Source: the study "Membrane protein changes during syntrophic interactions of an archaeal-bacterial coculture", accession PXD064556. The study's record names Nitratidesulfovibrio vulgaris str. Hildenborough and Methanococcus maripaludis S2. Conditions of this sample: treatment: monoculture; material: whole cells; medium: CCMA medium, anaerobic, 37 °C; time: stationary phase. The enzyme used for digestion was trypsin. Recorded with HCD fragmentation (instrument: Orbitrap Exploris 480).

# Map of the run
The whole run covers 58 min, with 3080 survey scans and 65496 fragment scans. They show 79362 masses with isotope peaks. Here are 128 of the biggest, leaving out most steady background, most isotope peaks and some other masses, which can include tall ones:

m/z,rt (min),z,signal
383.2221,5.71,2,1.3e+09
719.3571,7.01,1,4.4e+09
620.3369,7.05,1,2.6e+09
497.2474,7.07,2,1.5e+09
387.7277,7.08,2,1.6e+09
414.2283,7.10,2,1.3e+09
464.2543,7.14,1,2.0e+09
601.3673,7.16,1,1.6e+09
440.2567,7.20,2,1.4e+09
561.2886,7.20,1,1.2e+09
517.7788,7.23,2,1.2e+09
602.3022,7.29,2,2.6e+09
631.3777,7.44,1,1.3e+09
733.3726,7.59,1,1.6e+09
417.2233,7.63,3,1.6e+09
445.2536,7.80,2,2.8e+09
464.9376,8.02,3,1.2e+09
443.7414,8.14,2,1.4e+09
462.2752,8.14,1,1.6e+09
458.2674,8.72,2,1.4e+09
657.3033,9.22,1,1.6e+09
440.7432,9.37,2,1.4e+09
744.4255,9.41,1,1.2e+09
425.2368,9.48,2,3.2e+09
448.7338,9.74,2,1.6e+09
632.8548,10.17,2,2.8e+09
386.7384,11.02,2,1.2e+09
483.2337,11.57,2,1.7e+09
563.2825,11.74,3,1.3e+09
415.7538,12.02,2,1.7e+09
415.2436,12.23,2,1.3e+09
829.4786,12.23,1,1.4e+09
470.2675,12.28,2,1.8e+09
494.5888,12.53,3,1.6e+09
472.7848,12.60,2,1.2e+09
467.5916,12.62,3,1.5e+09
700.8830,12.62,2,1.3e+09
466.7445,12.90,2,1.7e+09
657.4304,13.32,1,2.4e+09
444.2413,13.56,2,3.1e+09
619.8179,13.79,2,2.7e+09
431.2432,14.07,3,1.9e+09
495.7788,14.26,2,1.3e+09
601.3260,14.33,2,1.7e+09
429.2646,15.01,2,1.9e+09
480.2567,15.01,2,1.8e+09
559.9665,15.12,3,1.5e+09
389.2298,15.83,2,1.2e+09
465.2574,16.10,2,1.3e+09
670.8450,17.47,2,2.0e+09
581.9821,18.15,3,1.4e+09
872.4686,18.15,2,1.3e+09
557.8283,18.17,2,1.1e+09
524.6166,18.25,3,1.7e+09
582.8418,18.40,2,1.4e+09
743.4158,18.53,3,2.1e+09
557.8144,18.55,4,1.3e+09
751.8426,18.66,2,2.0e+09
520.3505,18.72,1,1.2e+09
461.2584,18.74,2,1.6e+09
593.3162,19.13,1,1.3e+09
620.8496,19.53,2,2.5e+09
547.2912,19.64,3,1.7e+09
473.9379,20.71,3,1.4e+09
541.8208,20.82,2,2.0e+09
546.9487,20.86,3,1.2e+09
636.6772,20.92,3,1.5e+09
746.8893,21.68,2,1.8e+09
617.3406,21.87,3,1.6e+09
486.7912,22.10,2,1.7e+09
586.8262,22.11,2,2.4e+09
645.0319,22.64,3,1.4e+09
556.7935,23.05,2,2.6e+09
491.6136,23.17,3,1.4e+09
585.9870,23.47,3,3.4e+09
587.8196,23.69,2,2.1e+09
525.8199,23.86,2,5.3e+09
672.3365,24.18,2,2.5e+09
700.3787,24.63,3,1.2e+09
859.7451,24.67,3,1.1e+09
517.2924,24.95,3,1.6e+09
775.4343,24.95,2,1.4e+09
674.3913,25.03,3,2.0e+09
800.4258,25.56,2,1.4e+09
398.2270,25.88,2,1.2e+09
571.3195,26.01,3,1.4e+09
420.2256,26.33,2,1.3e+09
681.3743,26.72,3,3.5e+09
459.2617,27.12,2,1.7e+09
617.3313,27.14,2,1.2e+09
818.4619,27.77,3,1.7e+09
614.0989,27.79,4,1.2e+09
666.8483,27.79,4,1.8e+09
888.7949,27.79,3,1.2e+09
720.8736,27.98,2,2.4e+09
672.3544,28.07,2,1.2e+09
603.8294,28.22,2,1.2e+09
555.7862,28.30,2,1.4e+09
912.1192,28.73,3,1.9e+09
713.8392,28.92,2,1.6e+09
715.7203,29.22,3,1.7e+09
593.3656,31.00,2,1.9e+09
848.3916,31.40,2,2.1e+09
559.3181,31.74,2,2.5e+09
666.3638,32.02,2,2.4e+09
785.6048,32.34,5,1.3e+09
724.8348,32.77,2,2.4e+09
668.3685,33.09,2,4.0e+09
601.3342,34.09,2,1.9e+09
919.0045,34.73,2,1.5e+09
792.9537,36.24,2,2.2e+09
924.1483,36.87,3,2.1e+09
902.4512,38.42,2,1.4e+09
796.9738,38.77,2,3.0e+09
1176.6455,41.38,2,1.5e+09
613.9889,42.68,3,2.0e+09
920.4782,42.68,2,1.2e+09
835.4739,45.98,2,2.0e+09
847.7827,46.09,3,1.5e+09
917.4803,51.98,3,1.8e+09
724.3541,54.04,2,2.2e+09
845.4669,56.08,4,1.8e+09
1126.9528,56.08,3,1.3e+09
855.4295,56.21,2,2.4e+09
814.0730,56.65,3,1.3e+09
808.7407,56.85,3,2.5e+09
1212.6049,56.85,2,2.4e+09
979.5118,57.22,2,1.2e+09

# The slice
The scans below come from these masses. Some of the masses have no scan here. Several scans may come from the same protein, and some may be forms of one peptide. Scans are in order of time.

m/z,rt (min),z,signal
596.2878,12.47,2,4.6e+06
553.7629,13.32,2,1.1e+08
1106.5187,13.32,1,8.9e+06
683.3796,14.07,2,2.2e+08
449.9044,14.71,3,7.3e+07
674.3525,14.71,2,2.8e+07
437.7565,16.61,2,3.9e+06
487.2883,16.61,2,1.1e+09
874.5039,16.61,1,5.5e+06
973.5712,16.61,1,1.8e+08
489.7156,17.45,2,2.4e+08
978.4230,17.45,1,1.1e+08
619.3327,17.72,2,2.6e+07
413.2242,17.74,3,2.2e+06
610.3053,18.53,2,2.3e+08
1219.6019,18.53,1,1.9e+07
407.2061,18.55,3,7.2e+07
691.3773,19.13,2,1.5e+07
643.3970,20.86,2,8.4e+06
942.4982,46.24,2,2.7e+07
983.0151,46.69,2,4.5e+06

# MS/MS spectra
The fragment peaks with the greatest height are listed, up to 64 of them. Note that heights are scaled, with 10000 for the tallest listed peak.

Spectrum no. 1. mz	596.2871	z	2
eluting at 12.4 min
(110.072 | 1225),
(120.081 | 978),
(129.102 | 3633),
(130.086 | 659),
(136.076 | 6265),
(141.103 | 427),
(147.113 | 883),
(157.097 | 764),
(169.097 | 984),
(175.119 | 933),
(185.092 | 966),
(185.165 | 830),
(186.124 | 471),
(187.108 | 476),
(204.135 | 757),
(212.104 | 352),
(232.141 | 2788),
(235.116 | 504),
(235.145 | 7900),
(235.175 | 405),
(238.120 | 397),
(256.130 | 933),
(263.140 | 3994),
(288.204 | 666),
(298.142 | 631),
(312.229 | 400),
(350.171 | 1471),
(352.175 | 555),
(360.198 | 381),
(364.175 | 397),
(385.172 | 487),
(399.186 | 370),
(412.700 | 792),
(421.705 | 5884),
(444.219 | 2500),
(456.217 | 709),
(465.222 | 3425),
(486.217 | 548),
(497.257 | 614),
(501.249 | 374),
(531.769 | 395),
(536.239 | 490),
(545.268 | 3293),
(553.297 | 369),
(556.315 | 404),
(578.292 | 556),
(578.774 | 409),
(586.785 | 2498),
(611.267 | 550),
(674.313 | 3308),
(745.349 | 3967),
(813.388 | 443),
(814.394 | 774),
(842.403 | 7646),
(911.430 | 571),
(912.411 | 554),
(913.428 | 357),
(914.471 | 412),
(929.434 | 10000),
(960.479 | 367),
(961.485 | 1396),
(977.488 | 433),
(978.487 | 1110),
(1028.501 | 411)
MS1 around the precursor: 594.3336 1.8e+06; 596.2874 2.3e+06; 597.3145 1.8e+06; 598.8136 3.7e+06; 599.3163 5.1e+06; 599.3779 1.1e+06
Ions assigned: y_1+ +R at 175.119, y_2+ +G at 232.141, y_4+ +PD at 444.219, y_5+ +T at 545.268, y_6+ +E at 674.313, y_7+ +A at 745.349, y_8+ +P at 842.403, y_8++ at 421.705, y_9+ +S at 929.434, y_9++ at 465.222, y_10+ +V at 1028.501, b_2+ +YV at 263.140, b_3+ +S at 350.171, y_7-H2O++ at 364.175, y_8-H2O++ at 412.700, y_9-H2O+ at 911.430, y_9-NH3+ at 912.411, y_9-H2O++ at 456.217, a_2+ at 235.145, int(PA-CO) at 141.103, int(SP-CO) at 157.097, int(PA) at 169.097, int(SP) at 185.092, int(VS) at 187.108, int(SPA-H2O) at 238.120, int(SPA) at 256.130, int(PAE) at 298.142, int(SPAE) at 385.172, int(PAET) at 399.186, int(PAETPD) at 611.267, imm Y at 136.076
First choice: YVSPAETPDGR [0.99]

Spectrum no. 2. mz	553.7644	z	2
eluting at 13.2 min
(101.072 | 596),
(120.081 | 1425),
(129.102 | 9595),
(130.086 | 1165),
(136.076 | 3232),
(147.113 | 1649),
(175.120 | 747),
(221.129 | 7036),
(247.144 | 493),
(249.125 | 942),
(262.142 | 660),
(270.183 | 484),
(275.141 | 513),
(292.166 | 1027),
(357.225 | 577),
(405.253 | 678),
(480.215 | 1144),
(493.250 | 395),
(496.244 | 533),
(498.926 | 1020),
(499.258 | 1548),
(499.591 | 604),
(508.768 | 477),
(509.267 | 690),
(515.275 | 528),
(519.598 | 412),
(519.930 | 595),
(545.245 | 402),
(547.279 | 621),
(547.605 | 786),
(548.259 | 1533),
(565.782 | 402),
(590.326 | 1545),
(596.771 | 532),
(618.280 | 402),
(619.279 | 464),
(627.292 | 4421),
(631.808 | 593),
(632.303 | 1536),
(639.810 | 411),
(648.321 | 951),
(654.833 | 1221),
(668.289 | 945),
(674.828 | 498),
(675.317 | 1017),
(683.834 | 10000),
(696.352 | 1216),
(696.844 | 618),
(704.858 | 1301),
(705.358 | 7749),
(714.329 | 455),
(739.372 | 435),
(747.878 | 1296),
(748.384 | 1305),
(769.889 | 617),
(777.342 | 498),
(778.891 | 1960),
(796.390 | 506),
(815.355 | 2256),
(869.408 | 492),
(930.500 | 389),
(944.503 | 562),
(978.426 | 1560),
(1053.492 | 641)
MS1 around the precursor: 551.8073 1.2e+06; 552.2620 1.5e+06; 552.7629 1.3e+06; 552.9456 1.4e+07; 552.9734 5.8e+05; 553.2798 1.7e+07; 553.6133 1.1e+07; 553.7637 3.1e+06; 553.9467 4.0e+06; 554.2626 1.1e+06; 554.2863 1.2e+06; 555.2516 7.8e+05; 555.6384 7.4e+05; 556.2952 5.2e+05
Ions assigned: y_1+ +K at 147.113, y_4+ +GYE at 496.244, y_6+ +GD at 668.289, y_7+ +F at 815.355, y_8+ +Y at 978.426, b_2+ +KY at 292.166, y_1-H2O+ at 129.102, y_1-NH3+ at 130.086, b_2-NH3+ at 275.141, prec-NH3++ at 545.245, imm F at 120.081, imm Y at 136.076
First choice: KYFGDGYEK [0.90]

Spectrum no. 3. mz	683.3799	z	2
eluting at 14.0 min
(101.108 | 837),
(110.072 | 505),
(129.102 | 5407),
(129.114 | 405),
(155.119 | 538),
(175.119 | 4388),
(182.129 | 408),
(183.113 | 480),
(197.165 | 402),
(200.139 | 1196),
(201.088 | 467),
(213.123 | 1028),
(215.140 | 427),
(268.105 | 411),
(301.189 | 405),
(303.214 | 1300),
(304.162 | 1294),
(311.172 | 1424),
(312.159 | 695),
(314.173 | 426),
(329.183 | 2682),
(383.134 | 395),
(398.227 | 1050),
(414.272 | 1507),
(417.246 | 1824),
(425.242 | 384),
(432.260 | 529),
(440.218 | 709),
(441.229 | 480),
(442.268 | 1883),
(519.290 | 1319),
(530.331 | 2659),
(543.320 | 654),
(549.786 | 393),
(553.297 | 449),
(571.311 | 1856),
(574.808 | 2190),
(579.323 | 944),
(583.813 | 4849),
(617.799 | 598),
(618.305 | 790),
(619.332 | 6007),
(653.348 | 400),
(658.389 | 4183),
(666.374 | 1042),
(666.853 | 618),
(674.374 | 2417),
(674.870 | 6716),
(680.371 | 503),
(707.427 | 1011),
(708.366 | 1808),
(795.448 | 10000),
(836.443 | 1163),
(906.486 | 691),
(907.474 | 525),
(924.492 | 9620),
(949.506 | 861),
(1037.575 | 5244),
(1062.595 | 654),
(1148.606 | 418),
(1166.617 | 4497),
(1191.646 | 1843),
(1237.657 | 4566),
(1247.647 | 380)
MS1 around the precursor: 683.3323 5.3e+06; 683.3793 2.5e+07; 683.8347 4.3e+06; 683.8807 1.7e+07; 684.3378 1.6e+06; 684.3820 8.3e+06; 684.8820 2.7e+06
Ions assigned: y_1+ +R at 175.119, y_2+ +E at 304.162, y_3+ +L at 417.246, y_4+ +L at 530.331, y_5+ +Q at 658.389, y_6+ +H at 795.448, y_6++ at 398.227, y_7+ +E at 924.492, y_8+ +I at 1037.575, y_8++ at 519.290, y_9+ +E at 1166.617, y_9++ at 583.813, y_10+ +A at 1237.657, y_10++ at 619.332, b_2+ +KA at 200.139, b_3+ +E at 329.183, b_4+ +I at 442.268, b_5+ +E at 571.311, b_6+ +H at 708.366, b_8+ +QL at 949.506, b_9+ +L at 1062.595, b_10+ +E at 1191.646, y_7-H2O+ at 906.486, y_9-H2O+ at 1148.606, y_9-H2O++ at 574.808, b_2-H2O+ at 182.129, b_2-NH3+ at 183.113, b_3-H2O+ at 311.172, b_3-NH3+ at 312.159, b_4-NH3+ at 425.242, b_5-H2O+ at 553.297, a_1+ at 101.108, a_3+ at 301.189, a_4+ at 414.272, a_6+ at 680.371, prec-H2O++ at 674.374, prec-NH3++ at 674.870, int(AE) at 201.088, int(AEI) at 314.173, imm H at 110.072, imm R at 129.114
First choice: KAEIEHQLLER [0.50]; alternatively KAELEHQLLER [0.50]

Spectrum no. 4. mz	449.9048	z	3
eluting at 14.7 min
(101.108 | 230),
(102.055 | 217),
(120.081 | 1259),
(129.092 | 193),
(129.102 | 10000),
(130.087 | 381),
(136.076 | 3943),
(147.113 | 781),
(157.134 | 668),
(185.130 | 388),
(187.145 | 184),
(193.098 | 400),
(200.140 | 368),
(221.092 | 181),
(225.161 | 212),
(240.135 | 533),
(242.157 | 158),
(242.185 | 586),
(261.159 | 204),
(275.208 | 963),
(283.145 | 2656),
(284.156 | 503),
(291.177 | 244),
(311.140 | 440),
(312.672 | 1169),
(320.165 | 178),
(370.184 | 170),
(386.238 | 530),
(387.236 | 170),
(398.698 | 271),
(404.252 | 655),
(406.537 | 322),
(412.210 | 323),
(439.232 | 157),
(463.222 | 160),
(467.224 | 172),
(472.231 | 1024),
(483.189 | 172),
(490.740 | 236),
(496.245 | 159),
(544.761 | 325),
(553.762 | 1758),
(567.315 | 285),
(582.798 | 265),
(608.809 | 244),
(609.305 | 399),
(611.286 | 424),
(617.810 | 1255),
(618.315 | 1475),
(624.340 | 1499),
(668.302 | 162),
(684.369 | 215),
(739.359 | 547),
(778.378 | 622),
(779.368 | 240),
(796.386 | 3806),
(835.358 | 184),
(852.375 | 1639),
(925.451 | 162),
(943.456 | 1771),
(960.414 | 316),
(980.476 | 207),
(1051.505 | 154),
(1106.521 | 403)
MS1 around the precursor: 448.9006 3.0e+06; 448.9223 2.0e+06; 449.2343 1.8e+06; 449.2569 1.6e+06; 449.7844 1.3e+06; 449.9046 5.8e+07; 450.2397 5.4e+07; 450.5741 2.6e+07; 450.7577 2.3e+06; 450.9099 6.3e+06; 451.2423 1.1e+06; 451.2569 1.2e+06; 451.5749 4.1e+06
Ions assigned: y_1+ +K at 147.113, y_2+ +K at 275.208, y_3+ +E at 404.252, y_4+ +Y at 567.315, y_5+ +G at 624.340, y_5++ at 312.672, y_6+ +D at 739.359, y_6++ at 370.184, y_7+ +G at 796.386, y_7++ at 398.698, y_8+ +F at 943.456, y_8++ at 472.231, y_9+ +Y at 1106.521, y_9++ at 553.762, y_10++ +K at 617.810, y_10+++ at 412.210, b_2+ +LK at 242.185, y_1-H2O+ at 129.102, y_1-NH3+ at 130.087, y_3-H2O+ at 386.238, y_7-H2O+ at 778.378, y_7-NH3+ at 779.368, y_8-H2O+ at 925.451, y_8-H2O++ at 463.222, y_9-H2O++ at 544.761, y_10-H2O++ at 608.809, b_2-NH3+ at 225.161, b_3-H2O+ at 387.236, int(GY-CO) at 193.098, int(GY) at 221.092, int(YF-CO) at 283.145, int(YF) at 311.140, int(KYF) at 439.232, int(YFGD) at 483.189, imm K at 101.108, imm E at 102.055, imm F at 120.081, imm Y at 136.076, y_10++ isotope at 618.315
First choice: LKYFGDGYEKK [0.99]

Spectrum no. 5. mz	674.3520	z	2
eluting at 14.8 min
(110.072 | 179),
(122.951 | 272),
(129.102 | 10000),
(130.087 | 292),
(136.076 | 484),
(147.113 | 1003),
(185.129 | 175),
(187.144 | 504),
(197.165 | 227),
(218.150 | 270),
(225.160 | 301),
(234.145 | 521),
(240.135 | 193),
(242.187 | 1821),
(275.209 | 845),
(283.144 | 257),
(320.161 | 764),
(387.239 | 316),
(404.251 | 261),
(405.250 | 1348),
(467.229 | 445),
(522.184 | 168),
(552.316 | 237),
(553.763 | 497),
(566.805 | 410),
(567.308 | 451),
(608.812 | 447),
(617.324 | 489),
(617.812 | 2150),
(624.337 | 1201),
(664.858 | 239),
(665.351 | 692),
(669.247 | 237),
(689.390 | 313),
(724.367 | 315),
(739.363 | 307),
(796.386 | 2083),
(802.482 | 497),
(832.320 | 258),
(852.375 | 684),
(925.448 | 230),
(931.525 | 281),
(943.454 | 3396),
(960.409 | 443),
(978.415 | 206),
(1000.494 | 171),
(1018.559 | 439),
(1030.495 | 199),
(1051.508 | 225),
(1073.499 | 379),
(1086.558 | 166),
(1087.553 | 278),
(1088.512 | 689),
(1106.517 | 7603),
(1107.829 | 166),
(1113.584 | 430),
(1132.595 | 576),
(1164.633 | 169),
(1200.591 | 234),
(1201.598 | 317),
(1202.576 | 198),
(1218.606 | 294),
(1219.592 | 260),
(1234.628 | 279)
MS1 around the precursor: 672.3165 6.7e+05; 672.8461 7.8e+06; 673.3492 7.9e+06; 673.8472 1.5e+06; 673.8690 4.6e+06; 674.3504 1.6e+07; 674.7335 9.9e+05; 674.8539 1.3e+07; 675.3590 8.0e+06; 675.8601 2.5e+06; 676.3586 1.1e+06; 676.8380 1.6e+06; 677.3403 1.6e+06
The same neutral mass as scan 4, in a different charge state and at about the same time. Shared peaks include that scan's y_3+, y_5+, y_6+, y_7+, y_8+, y_9+, y_9++ and y_10++.
Ions assigned: y_1+ +K at 147.113, y_2+ +K at 275.209, y_3+ +E at 404.251, y_5+ +GY at 624.337, y_6+ +D at 739.363, y_7+ +G at 796.386, y_8+ +F at 943.454, y_9+ +Y at 1106.517, y_9++ at 553.763, y_10++ +K at 617.812, b_2+ +LK at 242.187, b_3+ +Y at 405.250, b_4+ +F at 552.316, b_6+ +GD at 724.367, b_9+ +GYE at 1073.499, b_10+ +K at 1201.598, y_1-H2O+ at 129.102, y_1-NH3+ at 130.087, y_8-H2O+ at 925.448, y_9-H2O+ at 1088.512, y_10-H2O++ at 608.812, b_2-NH3+ at 225.160, b_3-H2O+ at 387.239, prec-H2O++ at 665.351, imm Y at 136.076
First choice: LKYFGDGYEKK [0.99]

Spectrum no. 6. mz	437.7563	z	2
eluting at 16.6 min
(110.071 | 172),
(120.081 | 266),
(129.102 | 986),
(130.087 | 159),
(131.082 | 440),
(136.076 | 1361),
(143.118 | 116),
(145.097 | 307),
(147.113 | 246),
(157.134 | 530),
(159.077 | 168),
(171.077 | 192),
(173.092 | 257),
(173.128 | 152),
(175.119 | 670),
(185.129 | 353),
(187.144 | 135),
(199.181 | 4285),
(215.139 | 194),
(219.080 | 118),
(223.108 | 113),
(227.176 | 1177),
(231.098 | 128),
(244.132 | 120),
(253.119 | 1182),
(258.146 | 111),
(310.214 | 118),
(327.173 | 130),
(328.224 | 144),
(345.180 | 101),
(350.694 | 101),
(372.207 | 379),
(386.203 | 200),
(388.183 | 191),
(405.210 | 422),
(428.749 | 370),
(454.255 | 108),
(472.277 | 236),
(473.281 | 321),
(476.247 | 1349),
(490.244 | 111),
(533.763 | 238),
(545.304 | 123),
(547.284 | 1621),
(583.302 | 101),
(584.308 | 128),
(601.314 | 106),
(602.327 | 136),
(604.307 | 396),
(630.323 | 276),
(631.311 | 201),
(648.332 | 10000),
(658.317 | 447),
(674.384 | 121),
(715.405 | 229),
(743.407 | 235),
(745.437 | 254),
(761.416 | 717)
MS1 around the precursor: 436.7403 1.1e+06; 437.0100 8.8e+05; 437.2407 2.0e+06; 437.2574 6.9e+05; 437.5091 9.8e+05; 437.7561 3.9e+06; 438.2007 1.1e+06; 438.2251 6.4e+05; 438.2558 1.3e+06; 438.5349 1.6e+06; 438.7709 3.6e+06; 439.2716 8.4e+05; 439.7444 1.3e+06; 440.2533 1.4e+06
Ions assigned: y_1+ +R at 175.119, y_3+ +TE at 405.210, y_4+ +A at 476.247, y_5+ +A at 547.284, y_6+ +T at 648.332, y_7+ +I at 761.416, b_2+ +LI at 227.176, b_3+ +T at 328.224, y_3-NH3+ at 388.183, y_6-H2O+ at 630.323, y_6-NH3+ at 631.311, y_7-H2O+ at 743.407, y_7-H2O++ at 372.207, b_3-H2O+ at 310.214, a_2+ at 199.181, prec-H2O++ at 428.749, int(TA-CO) at 145.097, int(TA) at 173.092, int(IT-CO) at 187.144, int(IT) at 215.139, int(TE) at 231.098, int(TAA) at 244.132, int(TAAT) at 345.180
First choice: LITAATER [0.99]

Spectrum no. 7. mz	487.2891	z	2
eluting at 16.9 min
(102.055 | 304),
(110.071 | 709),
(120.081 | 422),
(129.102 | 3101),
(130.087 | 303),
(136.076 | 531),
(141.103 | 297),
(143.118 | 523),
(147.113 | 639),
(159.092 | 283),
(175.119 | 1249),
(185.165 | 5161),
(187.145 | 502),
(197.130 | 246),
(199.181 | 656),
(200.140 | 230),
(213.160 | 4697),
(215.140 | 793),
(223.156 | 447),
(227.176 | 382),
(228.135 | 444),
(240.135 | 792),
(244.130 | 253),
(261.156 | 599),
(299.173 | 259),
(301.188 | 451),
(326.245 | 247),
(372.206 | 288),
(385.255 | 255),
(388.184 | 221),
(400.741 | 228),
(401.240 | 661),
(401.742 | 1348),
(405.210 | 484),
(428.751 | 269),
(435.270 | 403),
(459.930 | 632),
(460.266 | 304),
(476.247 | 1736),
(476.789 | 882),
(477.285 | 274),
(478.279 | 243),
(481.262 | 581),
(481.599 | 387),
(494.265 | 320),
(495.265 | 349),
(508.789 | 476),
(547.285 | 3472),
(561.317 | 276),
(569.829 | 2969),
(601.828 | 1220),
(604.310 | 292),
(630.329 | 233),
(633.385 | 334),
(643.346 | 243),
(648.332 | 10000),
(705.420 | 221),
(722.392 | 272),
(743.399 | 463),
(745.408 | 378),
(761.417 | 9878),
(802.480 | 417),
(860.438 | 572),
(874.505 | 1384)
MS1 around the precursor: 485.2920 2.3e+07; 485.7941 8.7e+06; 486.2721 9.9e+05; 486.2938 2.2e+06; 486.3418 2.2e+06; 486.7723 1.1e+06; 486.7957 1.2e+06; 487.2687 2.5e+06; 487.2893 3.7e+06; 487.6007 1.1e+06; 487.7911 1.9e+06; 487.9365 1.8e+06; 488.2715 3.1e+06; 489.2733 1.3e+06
Against scan 6, the neutral mass is about 99.07 Da heavier. The two peak together, so the shorter may have broken off the longer in the ion source. The peaks in common include that scan's y_1+, y_3+, y_4+, y_5+, y_6+ and y_7+. Shifted by that mass: scan 6's b_2+ to 326.245 (b_3+ here).
Ions assigned: y_1+ +R at 175.119, y_3+ +TE at 405.210, y_4+ +A at 476.247, y_5+ +A at 547.285, y_6+ +T at 648.332, y_7+ +I at 761.417, y_8+ +L at 874.505, b_2+ +VL at 213.160, b_3+ +I at 326.245, y_3-NH3+ at 388.184, y_7-H2O+ at 743.399, y_7-H2O++ at 372.206, y_8-H2O++ at 428.751, a_2+ at 185.165, prec-H2O++ at 478.279, int(IT-CO) at 187.145, int(IT-H2O) at 197.130, int(LI-CO) at 199.181, int(IT) at 215.140, int(LI) at 227.176, int(TAA) at 244.130, imm E at 102.055
First choice: VLITAATER [0.99]

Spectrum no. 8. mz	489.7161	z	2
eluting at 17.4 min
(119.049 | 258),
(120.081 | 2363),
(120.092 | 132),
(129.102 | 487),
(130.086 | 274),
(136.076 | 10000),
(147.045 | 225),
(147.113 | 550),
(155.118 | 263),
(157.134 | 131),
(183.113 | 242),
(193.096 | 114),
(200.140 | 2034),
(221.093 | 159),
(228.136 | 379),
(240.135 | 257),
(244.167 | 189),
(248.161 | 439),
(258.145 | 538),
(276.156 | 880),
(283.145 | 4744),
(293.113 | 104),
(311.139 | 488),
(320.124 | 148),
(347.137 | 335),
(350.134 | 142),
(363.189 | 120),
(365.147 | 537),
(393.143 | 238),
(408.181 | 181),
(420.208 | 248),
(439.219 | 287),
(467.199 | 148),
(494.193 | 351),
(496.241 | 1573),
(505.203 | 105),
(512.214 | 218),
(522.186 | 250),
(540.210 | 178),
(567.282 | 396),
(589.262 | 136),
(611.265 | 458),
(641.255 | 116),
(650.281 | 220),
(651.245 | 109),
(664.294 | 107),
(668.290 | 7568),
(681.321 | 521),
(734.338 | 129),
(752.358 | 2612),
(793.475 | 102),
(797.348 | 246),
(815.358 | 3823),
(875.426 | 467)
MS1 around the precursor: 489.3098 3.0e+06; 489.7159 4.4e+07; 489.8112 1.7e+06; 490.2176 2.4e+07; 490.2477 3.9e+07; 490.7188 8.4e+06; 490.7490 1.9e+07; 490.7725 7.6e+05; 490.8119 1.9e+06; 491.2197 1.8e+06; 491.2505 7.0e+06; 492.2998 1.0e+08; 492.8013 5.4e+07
Compared with scan 2, this peptide measures about 128.10 Da lighter. The peaks in common include that scan's y_1+, y_4+, y_6+ and y_7+.
Ions assigned: y_1+ +K at 147.113, y_2+ +E at 276.156, y_3+ +Y at 439.219, y_4+ +G at 496.241, y_5+ +D at 611.265, y_6+ +G at 668.290, y_7+ +F at 815.358, y_7++ at 408.181, b_2+ +YF at 311.139, b_5+ +GDG at 540.210, y_1-H2O+ at 129.102, y_1-NH3+ at 130.086, y_2-H2O+ at 258.145, y_6-H2O+ at 650.281, y_7-H2O+ at 797.348, a_2+ at 283.145, a_5+ at 512.214, int(GY-CO) at 193.096, int(GY) at 221.093, int(YE) at 293.113, int(FGD) at 320.124, int(GYE) at 350.134, int(GDGY) at 393.143, imm F at 120.081, imm Y at 136.076
First choice: YFGDGYEK [0.99]
Likely co-fragmented peptide: NIANFGDTK, charge 2, m/z 490.25; its peaks: b_2+ at 228.136, y_2+ at 248.161, y_3+ at 363.189, y_4+ at 420.208, y_5+ at 567.282, y_6+ at 681.321, y_7+ at 752.358

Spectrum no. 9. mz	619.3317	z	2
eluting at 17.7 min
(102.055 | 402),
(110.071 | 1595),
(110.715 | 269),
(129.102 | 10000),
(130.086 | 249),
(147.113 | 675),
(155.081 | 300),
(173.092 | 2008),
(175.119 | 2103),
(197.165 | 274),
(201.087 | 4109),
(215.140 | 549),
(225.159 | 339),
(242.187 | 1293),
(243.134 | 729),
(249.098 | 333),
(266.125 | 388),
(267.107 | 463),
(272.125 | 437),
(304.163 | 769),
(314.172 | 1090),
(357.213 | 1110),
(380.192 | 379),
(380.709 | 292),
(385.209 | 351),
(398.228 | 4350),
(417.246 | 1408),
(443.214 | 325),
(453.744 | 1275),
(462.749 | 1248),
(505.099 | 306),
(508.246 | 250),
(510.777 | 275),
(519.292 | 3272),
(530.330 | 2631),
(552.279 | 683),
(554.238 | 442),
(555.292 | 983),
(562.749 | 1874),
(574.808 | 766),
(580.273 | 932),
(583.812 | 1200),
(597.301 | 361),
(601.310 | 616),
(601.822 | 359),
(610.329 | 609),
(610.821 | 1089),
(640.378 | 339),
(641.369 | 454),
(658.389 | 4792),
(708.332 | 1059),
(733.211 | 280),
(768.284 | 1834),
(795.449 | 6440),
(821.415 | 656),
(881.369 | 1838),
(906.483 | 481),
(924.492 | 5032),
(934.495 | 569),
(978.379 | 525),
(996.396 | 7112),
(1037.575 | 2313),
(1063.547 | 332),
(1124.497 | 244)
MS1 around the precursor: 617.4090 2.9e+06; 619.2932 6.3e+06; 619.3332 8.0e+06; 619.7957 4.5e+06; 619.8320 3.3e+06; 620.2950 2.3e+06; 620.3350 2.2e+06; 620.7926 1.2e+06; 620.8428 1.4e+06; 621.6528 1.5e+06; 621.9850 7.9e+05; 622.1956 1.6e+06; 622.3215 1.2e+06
Ions assigned: y_1+ +R at 175.119, y_2+ +E at 304.163, y_3+ +L at 417.246, y_4+ +L at 530.330, y_5+ +Q at 658.389, y_6+ +H at 795.449, y_6++ at 398.228, y_7+ +E at 924.492, y_7++ at 462.749, y_8+ +I at 1037.575, y_8++ at 519.292, y_9++ +E at 583.812, b_2+ +AE at 201.087, b_3+ +I at 314.172, b_4+ +E at 443.214, b_5+ +H at 580.273, b_6+ +Q at 708.332, b_7+ +L at 821.415, b_8+ +L at 934.495, b_9+ +E at 1063.547, y_5-H2O+ at 640.378, y_5-NH3+ at 641.369, y_7-H2O+ at 906.483, y_7-H2O++ at 453.744, y_8-NH3++ at 510.777, y_9-H2O++ at 574.808, a_2+ at 173.092, a_5+ at 552.279, prec-H2O++ at 610.329, prec-NH3++ at 610.821, int(EI-CO) at 215.140, int(EI) at 243.134, int(EH-H2O) at 249.098, int(HQ) at 266.125, int(EH) at 267.107, int(IEH) at 380.192, imm E at 102.055, imm H at 110.071
First choice: AEIEHQLLER [0.50]; alternatively AELEHQLLER [0.50]

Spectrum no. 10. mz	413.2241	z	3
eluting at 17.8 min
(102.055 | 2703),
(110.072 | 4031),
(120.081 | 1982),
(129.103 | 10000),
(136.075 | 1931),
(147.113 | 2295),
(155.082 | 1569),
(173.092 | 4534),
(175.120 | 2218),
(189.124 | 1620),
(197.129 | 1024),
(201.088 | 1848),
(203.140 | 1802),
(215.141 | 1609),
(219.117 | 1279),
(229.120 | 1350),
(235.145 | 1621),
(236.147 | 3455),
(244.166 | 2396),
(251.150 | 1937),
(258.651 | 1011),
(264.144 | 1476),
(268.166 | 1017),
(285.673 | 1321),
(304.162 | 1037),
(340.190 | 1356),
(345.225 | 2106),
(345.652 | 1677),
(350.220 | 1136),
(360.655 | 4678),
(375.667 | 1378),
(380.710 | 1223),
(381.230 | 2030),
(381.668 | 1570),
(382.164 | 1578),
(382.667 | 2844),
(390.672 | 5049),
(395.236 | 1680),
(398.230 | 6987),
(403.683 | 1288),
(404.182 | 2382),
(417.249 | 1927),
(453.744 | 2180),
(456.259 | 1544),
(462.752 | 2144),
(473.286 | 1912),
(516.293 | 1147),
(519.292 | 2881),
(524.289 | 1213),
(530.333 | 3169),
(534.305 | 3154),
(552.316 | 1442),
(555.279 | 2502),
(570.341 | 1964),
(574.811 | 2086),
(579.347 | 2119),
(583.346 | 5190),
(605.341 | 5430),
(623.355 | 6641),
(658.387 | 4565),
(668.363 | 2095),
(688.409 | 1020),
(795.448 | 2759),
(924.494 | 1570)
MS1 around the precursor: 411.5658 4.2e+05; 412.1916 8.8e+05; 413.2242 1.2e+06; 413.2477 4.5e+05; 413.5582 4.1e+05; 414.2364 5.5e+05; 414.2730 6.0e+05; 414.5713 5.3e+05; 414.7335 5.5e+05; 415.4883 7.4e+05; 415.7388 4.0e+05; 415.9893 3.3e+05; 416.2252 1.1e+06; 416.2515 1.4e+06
Ions assigned: y_1+ +R at 175.120, y_2+ +E at 304.162, y_3+ +L at 417.249, y_4+ +L at 530.333, y_5+ +Q at 658.387, y_6+ +H at 795.448, y_6++ at 398.230, y_7+ +E at 924.494, y_7++ at 462.752, y_8++ +I at 519.292, b_2+ +AE at 201.088, y_7-H2O++ at 453.744, y_9-H2O++ at 574.811, a_2+ at 173.092, imm E at 102.055, imm H at 110.072
First choice: AEIEHQLLER [0.50]; alternatively AELEHQLLER [0.50]

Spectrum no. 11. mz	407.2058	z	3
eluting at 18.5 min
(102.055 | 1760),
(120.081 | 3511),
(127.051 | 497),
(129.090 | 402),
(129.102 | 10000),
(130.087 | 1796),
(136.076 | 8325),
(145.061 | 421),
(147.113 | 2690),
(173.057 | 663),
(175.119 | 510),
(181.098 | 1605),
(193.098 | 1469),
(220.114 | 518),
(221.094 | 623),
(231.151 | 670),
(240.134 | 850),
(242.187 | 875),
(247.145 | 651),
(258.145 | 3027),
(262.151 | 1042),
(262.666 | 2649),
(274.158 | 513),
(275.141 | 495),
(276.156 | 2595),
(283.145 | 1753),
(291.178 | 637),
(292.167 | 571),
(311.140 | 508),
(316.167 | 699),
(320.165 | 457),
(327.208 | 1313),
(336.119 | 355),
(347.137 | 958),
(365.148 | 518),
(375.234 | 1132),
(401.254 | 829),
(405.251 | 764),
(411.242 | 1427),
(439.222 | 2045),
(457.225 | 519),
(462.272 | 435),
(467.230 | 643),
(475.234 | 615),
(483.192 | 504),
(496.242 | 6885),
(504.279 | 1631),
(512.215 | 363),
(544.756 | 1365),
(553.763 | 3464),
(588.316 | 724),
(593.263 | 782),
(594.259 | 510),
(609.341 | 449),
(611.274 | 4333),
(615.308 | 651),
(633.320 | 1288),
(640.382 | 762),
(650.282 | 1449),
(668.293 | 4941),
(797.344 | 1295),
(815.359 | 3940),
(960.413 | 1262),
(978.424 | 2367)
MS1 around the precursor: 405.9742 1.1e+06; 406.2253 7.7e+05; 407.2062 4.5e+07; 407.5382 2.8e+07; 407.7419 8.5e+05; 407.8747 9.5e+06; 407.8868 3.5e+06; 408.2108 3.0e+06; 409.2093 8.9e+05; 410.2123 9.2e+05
Relative to scan 2, the neutral mass is about 113.08 Da heavier. The peaks in common include scan 2's y_1+, y_4+, y_6+, y_7+ and y_8+. Moved by the same mass: scan 2's b_2+ to 405.251 (b_3+ here).
Ions assigned: y_1+ +K at 147.113, y_2+ +E at 276.156, y_3+ +Y at 439.222, y_3++ at 220.114, y_4+ +G at 496.242, y_5+ +D at 611.274, y_6+ +G at 668.293, y_7+ +F at 815.359, y_8+ +Y at 978.424, y_9++ +K at 553.763, b_2+ +LK at 242.187, b_3+ +Y at 405.251, b_5+ +FG at 609.341, y_1-H2O+ at 129.102, y_1-NH3+ at 130.087, y_2-H2O+ at 258.145, y_5-H2O+ at 593.263, y_6-H2O+ at 650.282, y_7-H2O+ at 797.344, y_8-H2O+ at 960.413, y_9-H2O++ at 544.756, int(GD-CO) at 145.061, int(GD) at 173.057, int(GY-CO) at 193.098, int(GY) at 221.094, int(YF-CO) at 283.145, int(KY) at 292.167, int(YF) at 311.140, int(DGY) at 336.119, int(YFGD) at 483.192, imm E at 102.055, imm F at 120.081, imm Y at 136.076
First choice: LKYFGDGYEK [0.99]
Likely co-fragmented peptide: KNMTLEELSR, charge 3, m/z 407.55; its peaks: y_1+ at 175.119, y_2+ at 262.151, y_3+ at 375.234, b_4+ at 475.234, y_4+ at 504.279, b_5+ at 588.316, y_5+ at 633.320

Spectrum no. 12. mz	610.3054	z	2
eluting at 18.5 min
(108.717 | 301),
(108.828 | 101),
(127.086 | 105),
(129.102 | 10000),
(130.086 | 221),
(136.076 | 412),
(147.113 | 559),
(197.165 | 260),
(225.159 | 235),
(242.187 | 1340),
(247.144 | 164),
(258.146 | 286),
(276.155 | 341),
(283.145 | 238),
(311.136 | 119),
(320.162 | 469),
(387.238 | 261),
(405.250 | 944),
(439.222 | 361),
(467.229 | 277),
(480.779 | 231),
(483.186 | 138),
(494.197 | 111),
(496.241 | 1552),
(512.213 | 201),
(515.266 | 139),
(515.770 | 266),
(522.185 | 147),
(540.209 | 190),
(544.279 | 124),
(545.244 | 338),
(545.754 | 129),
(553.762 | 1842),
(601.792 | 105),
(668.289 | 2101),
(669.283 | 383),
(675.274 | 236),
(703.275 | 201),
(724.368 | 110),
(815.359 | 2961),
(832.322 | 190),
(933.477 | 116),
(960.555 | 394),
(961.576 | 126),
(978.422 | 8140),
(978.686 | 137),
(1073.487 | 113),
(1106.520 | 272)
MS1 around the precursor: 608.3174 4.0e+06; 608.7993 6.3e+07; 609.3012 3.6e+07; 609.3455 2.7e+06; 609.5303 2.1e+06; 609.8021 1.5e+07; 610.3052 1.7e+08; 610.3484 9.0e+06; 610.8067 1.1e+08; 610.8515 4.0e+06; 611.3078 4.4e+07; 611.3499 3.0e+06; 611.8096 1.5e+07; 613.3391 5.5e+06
Same neutral mass as scan 11, in a different charge state and at about the same time. Shared peaks include scan 11's y_1+, y_2+, y_3+, y_4+, y_6+, y_7+, y_8+ and y_9++.
Ions assigned: y_1+ +K at 147.113, y_2+ +E at 276.155, y_3+ +Y at 439.222, y_4+ +G at 496.241, y_6+ +GD at 668.289, y_7+ +F at 815.359, y_8+ +Y at 978.422, y_9+ +K at 1106.520, y_9++ at 553.762, b_2+ +LK at 242.187, b_3+ +Y at 405.250, b_6+ +FGD at 724.368, b_9+ +GYE at 1073.487, y_1-H2O+ at 129.102, y_1-NH3+ at 130.086, y_2-H2O+ at 258.146, y_9-NH3++ at 545.244, b_2-NH3+ at 225.159, b_3-H2O+ at 387.238, prec-NH3++ at 601.792, int(YFGD) at 483.186, imm Y at 136.076
First choice: LKYFGDGYEK [0.99]

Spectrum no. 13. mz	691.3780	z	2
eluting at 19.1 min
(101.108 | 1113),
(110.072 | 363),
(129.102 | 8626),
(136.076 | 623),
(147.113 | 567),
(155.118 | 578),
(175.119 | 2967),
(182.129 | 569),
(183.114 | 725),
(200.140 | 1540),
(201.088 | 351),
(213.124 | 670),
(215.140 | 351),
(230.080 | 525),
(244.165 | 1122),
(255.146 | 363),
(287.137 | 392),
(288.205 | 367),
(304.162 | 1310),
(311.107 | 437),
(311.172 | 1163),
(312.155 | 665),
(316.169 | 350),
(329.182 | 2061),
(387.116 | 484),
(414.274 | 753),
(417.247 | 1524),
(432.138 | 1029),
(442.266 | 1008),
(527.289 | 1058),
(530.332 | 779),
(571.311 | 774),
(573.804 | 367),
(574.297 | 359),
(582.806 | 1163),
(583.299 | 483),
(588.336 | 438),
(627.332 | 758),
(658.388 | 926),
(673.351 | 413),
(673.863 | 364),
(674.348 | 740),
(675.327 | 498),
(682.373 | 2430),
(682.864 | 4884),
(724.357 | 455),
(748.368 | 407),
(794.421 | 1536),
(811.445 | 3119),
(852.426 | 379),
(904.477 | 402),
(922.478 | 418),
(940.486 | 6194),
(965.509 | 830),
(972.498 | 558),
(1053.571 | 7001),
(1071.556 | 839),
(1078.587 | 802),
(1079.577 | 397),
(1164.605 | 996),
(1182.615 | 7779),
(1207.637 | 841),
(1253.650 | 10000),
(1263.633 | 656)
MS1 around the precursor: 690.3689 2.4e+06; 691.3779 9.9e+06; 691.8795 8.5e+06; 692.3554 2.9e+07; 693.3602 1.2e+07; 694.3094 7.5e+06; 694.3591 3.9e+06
Ions assigned: y_1+ +R at 175.119, y_2+ +E at 304.162, y_3+ +L at 417.247, y_4+ +L at 530.332, y_5+ +Q at 658.388, y_6+ +H[+15.9949] at 811.445, y_7+ +E at 940.486, y_8+ +I at 1053.571, y_8++ at 527.289, y_9+ +E at 1182.615, y_10+ +A at 1253.650, y_10++ at 627.332, b_2+ +KA at 200.140, b_3+ +E at 329.182, b_4+ +I at 442.266, b_5+ +E at 571.311, b_6+ +H[+15.9949] at 724.357, b_7+ +Q at 852.426, b_8+ +L at 965.509, b_9+ +L at 1078.587, b_10+ +E at 1207.637, y_2-NH3+ at 287.137, y_6-NH3+ at 794.421, y_7-H2O+ at 922.478, y_9-H2O+ at 1164.605, y_9-H2O++ at 582.806, y_9-NH3++ at 583.299, b_2-H2O+ at 182.129, b_2-NH3+ at 183.114, b_3-H2O+ at 311.172, b_3-NH3+ at 312.155, a_1+ at 101.108, a_4+ at 414.274, prec-H2O++ at 682.373, prec-NH3++ at 682.864, int(AE) at 201.088, imm H at 110.072
First choice: KAEIEH[+15.9949]QLLER [0.75]; alternatively KAELEH[+15.9949]QLLER [0.15]

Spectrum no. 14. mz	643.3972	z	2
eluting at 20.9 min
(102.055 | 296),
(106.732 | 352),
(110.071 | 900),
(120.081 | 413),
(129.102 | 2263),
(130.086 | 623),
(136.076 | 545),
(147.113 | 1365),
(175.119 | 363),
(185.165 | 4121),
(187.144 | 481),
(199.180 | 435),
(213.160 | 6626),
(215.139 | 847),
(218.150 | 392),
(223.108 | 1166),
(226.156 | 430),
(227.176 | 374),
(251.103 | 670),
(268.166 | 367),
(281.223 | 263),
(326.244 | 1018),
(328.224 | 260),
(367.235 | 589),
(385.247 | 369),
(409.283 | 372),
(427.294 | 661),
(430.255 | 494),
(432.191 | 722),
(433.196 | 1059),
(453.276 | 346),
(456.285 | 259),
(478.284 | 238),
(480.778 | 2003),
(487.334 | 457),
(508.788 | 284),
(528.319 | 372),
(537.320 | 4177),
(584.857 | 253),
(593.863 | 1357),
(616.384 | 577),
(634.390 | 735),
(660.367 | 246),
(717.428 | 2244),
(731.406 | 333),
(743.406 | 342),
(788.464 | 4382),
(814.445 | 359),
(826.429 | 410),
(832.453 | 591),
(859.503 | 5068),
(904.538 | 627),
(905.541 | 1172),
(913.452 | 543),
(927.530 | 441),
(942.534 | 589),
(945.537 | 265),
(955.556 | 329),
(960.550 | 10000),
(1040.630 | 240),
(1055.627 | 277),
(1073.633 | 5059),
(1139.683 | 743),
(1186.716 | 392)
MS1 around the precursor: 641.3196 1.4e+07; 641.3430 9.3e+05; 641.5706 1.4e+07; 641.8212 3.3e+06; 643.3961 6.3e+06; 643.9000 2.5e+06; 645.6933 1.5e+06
Against scan 7, this peptide measures about 312.22 Da heavier. The peaks in common include scan 7's b_2+ and b_3+. Shifted by that mass: scan 7's y_1+ to 487.334 (y_4+ here), y_3+ to 717.428 (y_6+ here), y_4+ to 788.464 (y_7+ here), y_5+ to 859.503 (y_8+ here), y_6+ to 960.550 (y_9+ here).
Ions assigned: y_1+ +K at 147.113, y_2+ +A at 218.150, y_4+ +RL at 487.334, y_5+ +E at 616.384, y_6+ +T at 717.428, y_7+ +A at 788.464, y_8+ +A at 859.503, y_8++ at 430.255, y_9+ +T at 960.550, y_9++ at 480.778, y_10+ +I at 1073.633, y_10++ at 537.320, y_11+ +L at 1186.716, y_11++ at 593.863, b_2+ +VL at 213.160, b_3+ +I at 326.244, b_4+ +T at 427.294, b_9+ at 955.556, b_9++ at 478.284, b_11+ +LA at 1139.683, y_1-H2O+ at 129.102, y_1-NH3+ at 130.086, y_9-H2O+ at 942.534, y_10-H2O+ at 1055.627, y_10-H2O++ at 528.319, y_11-H2O++ at 584.857, b_4-H2O+ at 409.283, a_2+ at 185.165, prec-H2O++ at 634.390, int(IT-CO) at 187.144, int(LI-CO) at 199.180, int(IT) at 215.139, int(LI) at 227.176, int(LIT) at 328.224, imm E at 102.055
First choice: VLITAATERLAK [0.99]

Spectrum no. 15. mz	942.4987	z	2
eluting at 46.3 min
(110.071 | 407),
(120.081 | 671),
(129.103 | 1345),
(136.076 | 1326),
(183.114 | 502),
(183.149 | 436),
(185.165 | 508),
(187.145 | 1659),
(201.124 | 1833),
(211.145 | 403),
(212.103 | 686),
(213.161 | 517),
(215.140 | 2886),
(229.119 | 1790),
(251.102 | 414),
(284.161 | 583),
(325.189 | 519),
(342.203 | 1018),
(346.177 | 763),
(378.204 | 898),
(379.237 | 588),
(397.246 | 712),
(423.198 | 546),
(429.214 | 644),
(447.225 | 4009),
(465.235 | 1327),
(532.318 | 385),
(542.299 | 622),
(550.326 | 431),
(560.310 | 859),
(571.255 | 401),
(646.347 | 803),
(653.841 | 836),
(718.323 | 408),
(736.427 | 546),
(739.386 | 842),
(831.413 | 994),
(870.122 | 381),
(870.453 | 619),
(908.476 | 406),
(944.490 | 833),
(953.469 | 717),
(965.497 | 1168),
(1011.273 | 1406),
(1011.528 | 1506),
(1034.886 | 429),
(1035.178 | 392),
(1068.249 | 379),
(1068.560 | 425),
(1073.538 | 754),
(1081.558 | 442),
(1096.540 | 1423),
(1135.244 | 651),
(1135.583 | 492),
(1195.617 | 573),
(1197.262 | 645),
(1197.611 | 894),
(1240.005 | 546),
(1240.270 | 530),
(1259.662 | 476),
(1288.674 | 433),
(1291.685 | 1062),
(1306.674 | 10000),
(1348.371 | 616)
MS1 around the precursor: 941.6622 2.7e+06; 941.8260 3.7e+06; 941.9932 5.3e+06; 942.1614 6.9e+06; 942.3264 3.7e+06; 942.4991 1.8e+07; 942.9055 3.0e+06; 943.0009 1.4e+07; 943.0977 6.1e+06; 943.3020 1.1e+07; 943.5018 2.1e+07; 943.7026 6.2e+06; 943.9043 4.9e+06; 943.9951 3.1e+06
Ions assigned: y_6+ at 736.427, y_8+ +GD at 908.476, y_9+ +G at 965.497, y_10+ +M at 1096.540, y_12+ +PI at 1306.674, y_12++ at 653.841, b_2+ +TL at 215.140, b_3+ +Y at 378.204, b_4+ +S at 465.235, y_1-H2O+ at 129.103, y_12-H2O+ at 1288.674, b_4-H2O+ at 447.225, b_5-H2O+ at 560.310, a_2+ at 187.145, int(SI-H2O) at 183.114, int(IP-CO) at 183.149, int(SI) at 201.124, int(IP) at 211.145, int(YS) at 251.102, int(PIMGGD) at 571.255, imm F at 120.081, imm Y at 136.076
First choice: TLYSIPIMGGDFLIESK [0.99]

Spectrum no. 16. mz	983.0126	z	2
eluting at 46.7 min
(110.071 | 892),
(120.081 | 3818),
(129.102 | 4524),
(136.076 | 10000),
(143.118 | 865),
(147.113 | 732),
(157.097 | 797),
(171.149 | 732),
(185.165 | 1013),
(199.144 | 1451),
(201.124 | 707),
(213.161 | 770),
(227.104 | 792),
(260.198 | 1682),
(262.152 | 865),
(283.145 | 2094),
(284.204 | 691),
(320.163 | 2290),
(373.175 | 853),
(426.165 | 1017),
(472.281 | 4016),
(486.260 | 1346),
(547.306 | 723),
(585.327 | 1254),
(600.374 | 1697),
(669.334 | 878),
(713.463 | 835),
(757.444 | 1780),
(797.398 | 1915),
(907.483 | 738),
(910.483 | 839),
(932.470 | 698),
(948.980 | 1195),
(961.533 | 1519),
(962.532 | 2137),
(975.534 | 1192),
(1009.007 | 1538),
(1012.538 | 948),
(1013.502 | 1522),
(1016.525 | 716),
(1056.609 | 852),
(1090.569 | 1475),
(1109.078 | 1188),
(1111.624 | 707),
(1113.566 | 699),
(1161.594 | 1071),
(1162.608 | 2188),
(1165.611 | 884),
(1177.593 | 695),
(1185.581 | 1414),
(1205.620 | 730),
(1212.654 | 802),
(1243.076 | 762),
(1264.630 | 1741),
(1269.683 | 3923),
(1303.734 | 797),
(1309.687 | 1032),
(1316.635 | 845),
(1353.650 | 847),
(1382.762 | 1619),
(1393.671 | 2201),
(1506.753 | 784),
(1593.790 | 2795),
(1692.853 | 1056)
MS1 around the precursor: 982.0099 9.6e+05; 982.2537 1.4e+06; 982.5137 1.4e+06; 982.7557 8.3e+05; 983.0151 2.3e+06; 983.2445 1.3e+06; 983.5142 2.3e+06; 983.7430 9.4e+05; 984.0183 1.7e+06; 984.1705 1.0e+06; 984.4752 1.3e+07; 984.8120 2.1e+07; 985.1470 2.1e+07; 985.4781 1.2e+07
Ions assigned: y_2+ +SR at 262.152, y_4+ +WV at 547.306, y_6+ +PI at 757.444, y_8+ +GF at 961.533, y_9+ +E at 1090.569, y_10+ +A at 1161.594, b_2+ +VV at 199.144, y_13-H2O+ at 1506.753, a_2+ at 171.149, imm F at 120.081
First choice: VVIEDTFAEGFPIWVSR [0.90]

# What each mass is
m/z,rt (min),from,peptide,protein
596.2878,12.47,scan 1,YVSPAETPDGR,ftr
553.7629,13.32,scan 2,KYFGDGYEK,ftr
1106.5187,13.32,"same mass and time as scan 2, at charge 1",KYFGDGYEK,ftr
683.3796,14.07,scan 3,KAEIEHQLLER (I or L uncertain),ftr
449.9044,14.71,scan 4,LKYFGDGYEKK,ftr
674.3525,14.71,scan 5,LKYFGDGYEKK,ftr
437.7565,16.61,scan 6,LITAATER,ftr
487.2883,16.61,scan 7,VLITAATER,ftr
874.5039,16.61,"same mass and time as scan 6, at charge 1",LITAATER,ftr
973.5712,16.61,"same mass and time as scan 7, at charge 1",VLITAATER,ftr
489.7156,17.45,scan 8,YFGDGYEK,ftr
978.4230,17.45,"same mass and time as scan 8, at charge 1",YFGDGYEK,ftr
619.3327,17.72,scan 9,AEIEHQLLER (I or L uncertain),ftr
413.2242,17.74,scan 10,AEIEHQLLER (I or L uncertain),ftr
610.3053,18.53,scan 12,LKYFGDGYEK,ftr
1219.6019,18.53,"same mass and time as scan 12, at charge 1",LKYFGDGYEK,ftr
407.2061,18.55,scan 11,LKYFGDGYEK,ftr
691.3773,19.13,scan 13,KAEIEH[+15.9949]QLLER (I or L uncertain),ftr
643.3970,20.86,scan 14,VLITAATERLAK,ftr
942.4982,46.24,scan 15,TLYSIPIMGGDFLIESK,ftr
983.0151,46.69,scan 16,VVIEDTFAEGFPIWVSR,ftr

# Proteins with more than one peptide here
- Scans 1, 2, 3, 4, 5, 6, 7, 8, 9, 10, 11, 12, 13, 14, 15 and 16: 12 peptides of Formylmethanofuran--tetrahydromethanopterin formyltransferase (ftr, Q6LWU5). These scans cover residues 6-34, 59-69, 81-91, 122-132 and 141-157 of its 302 residues.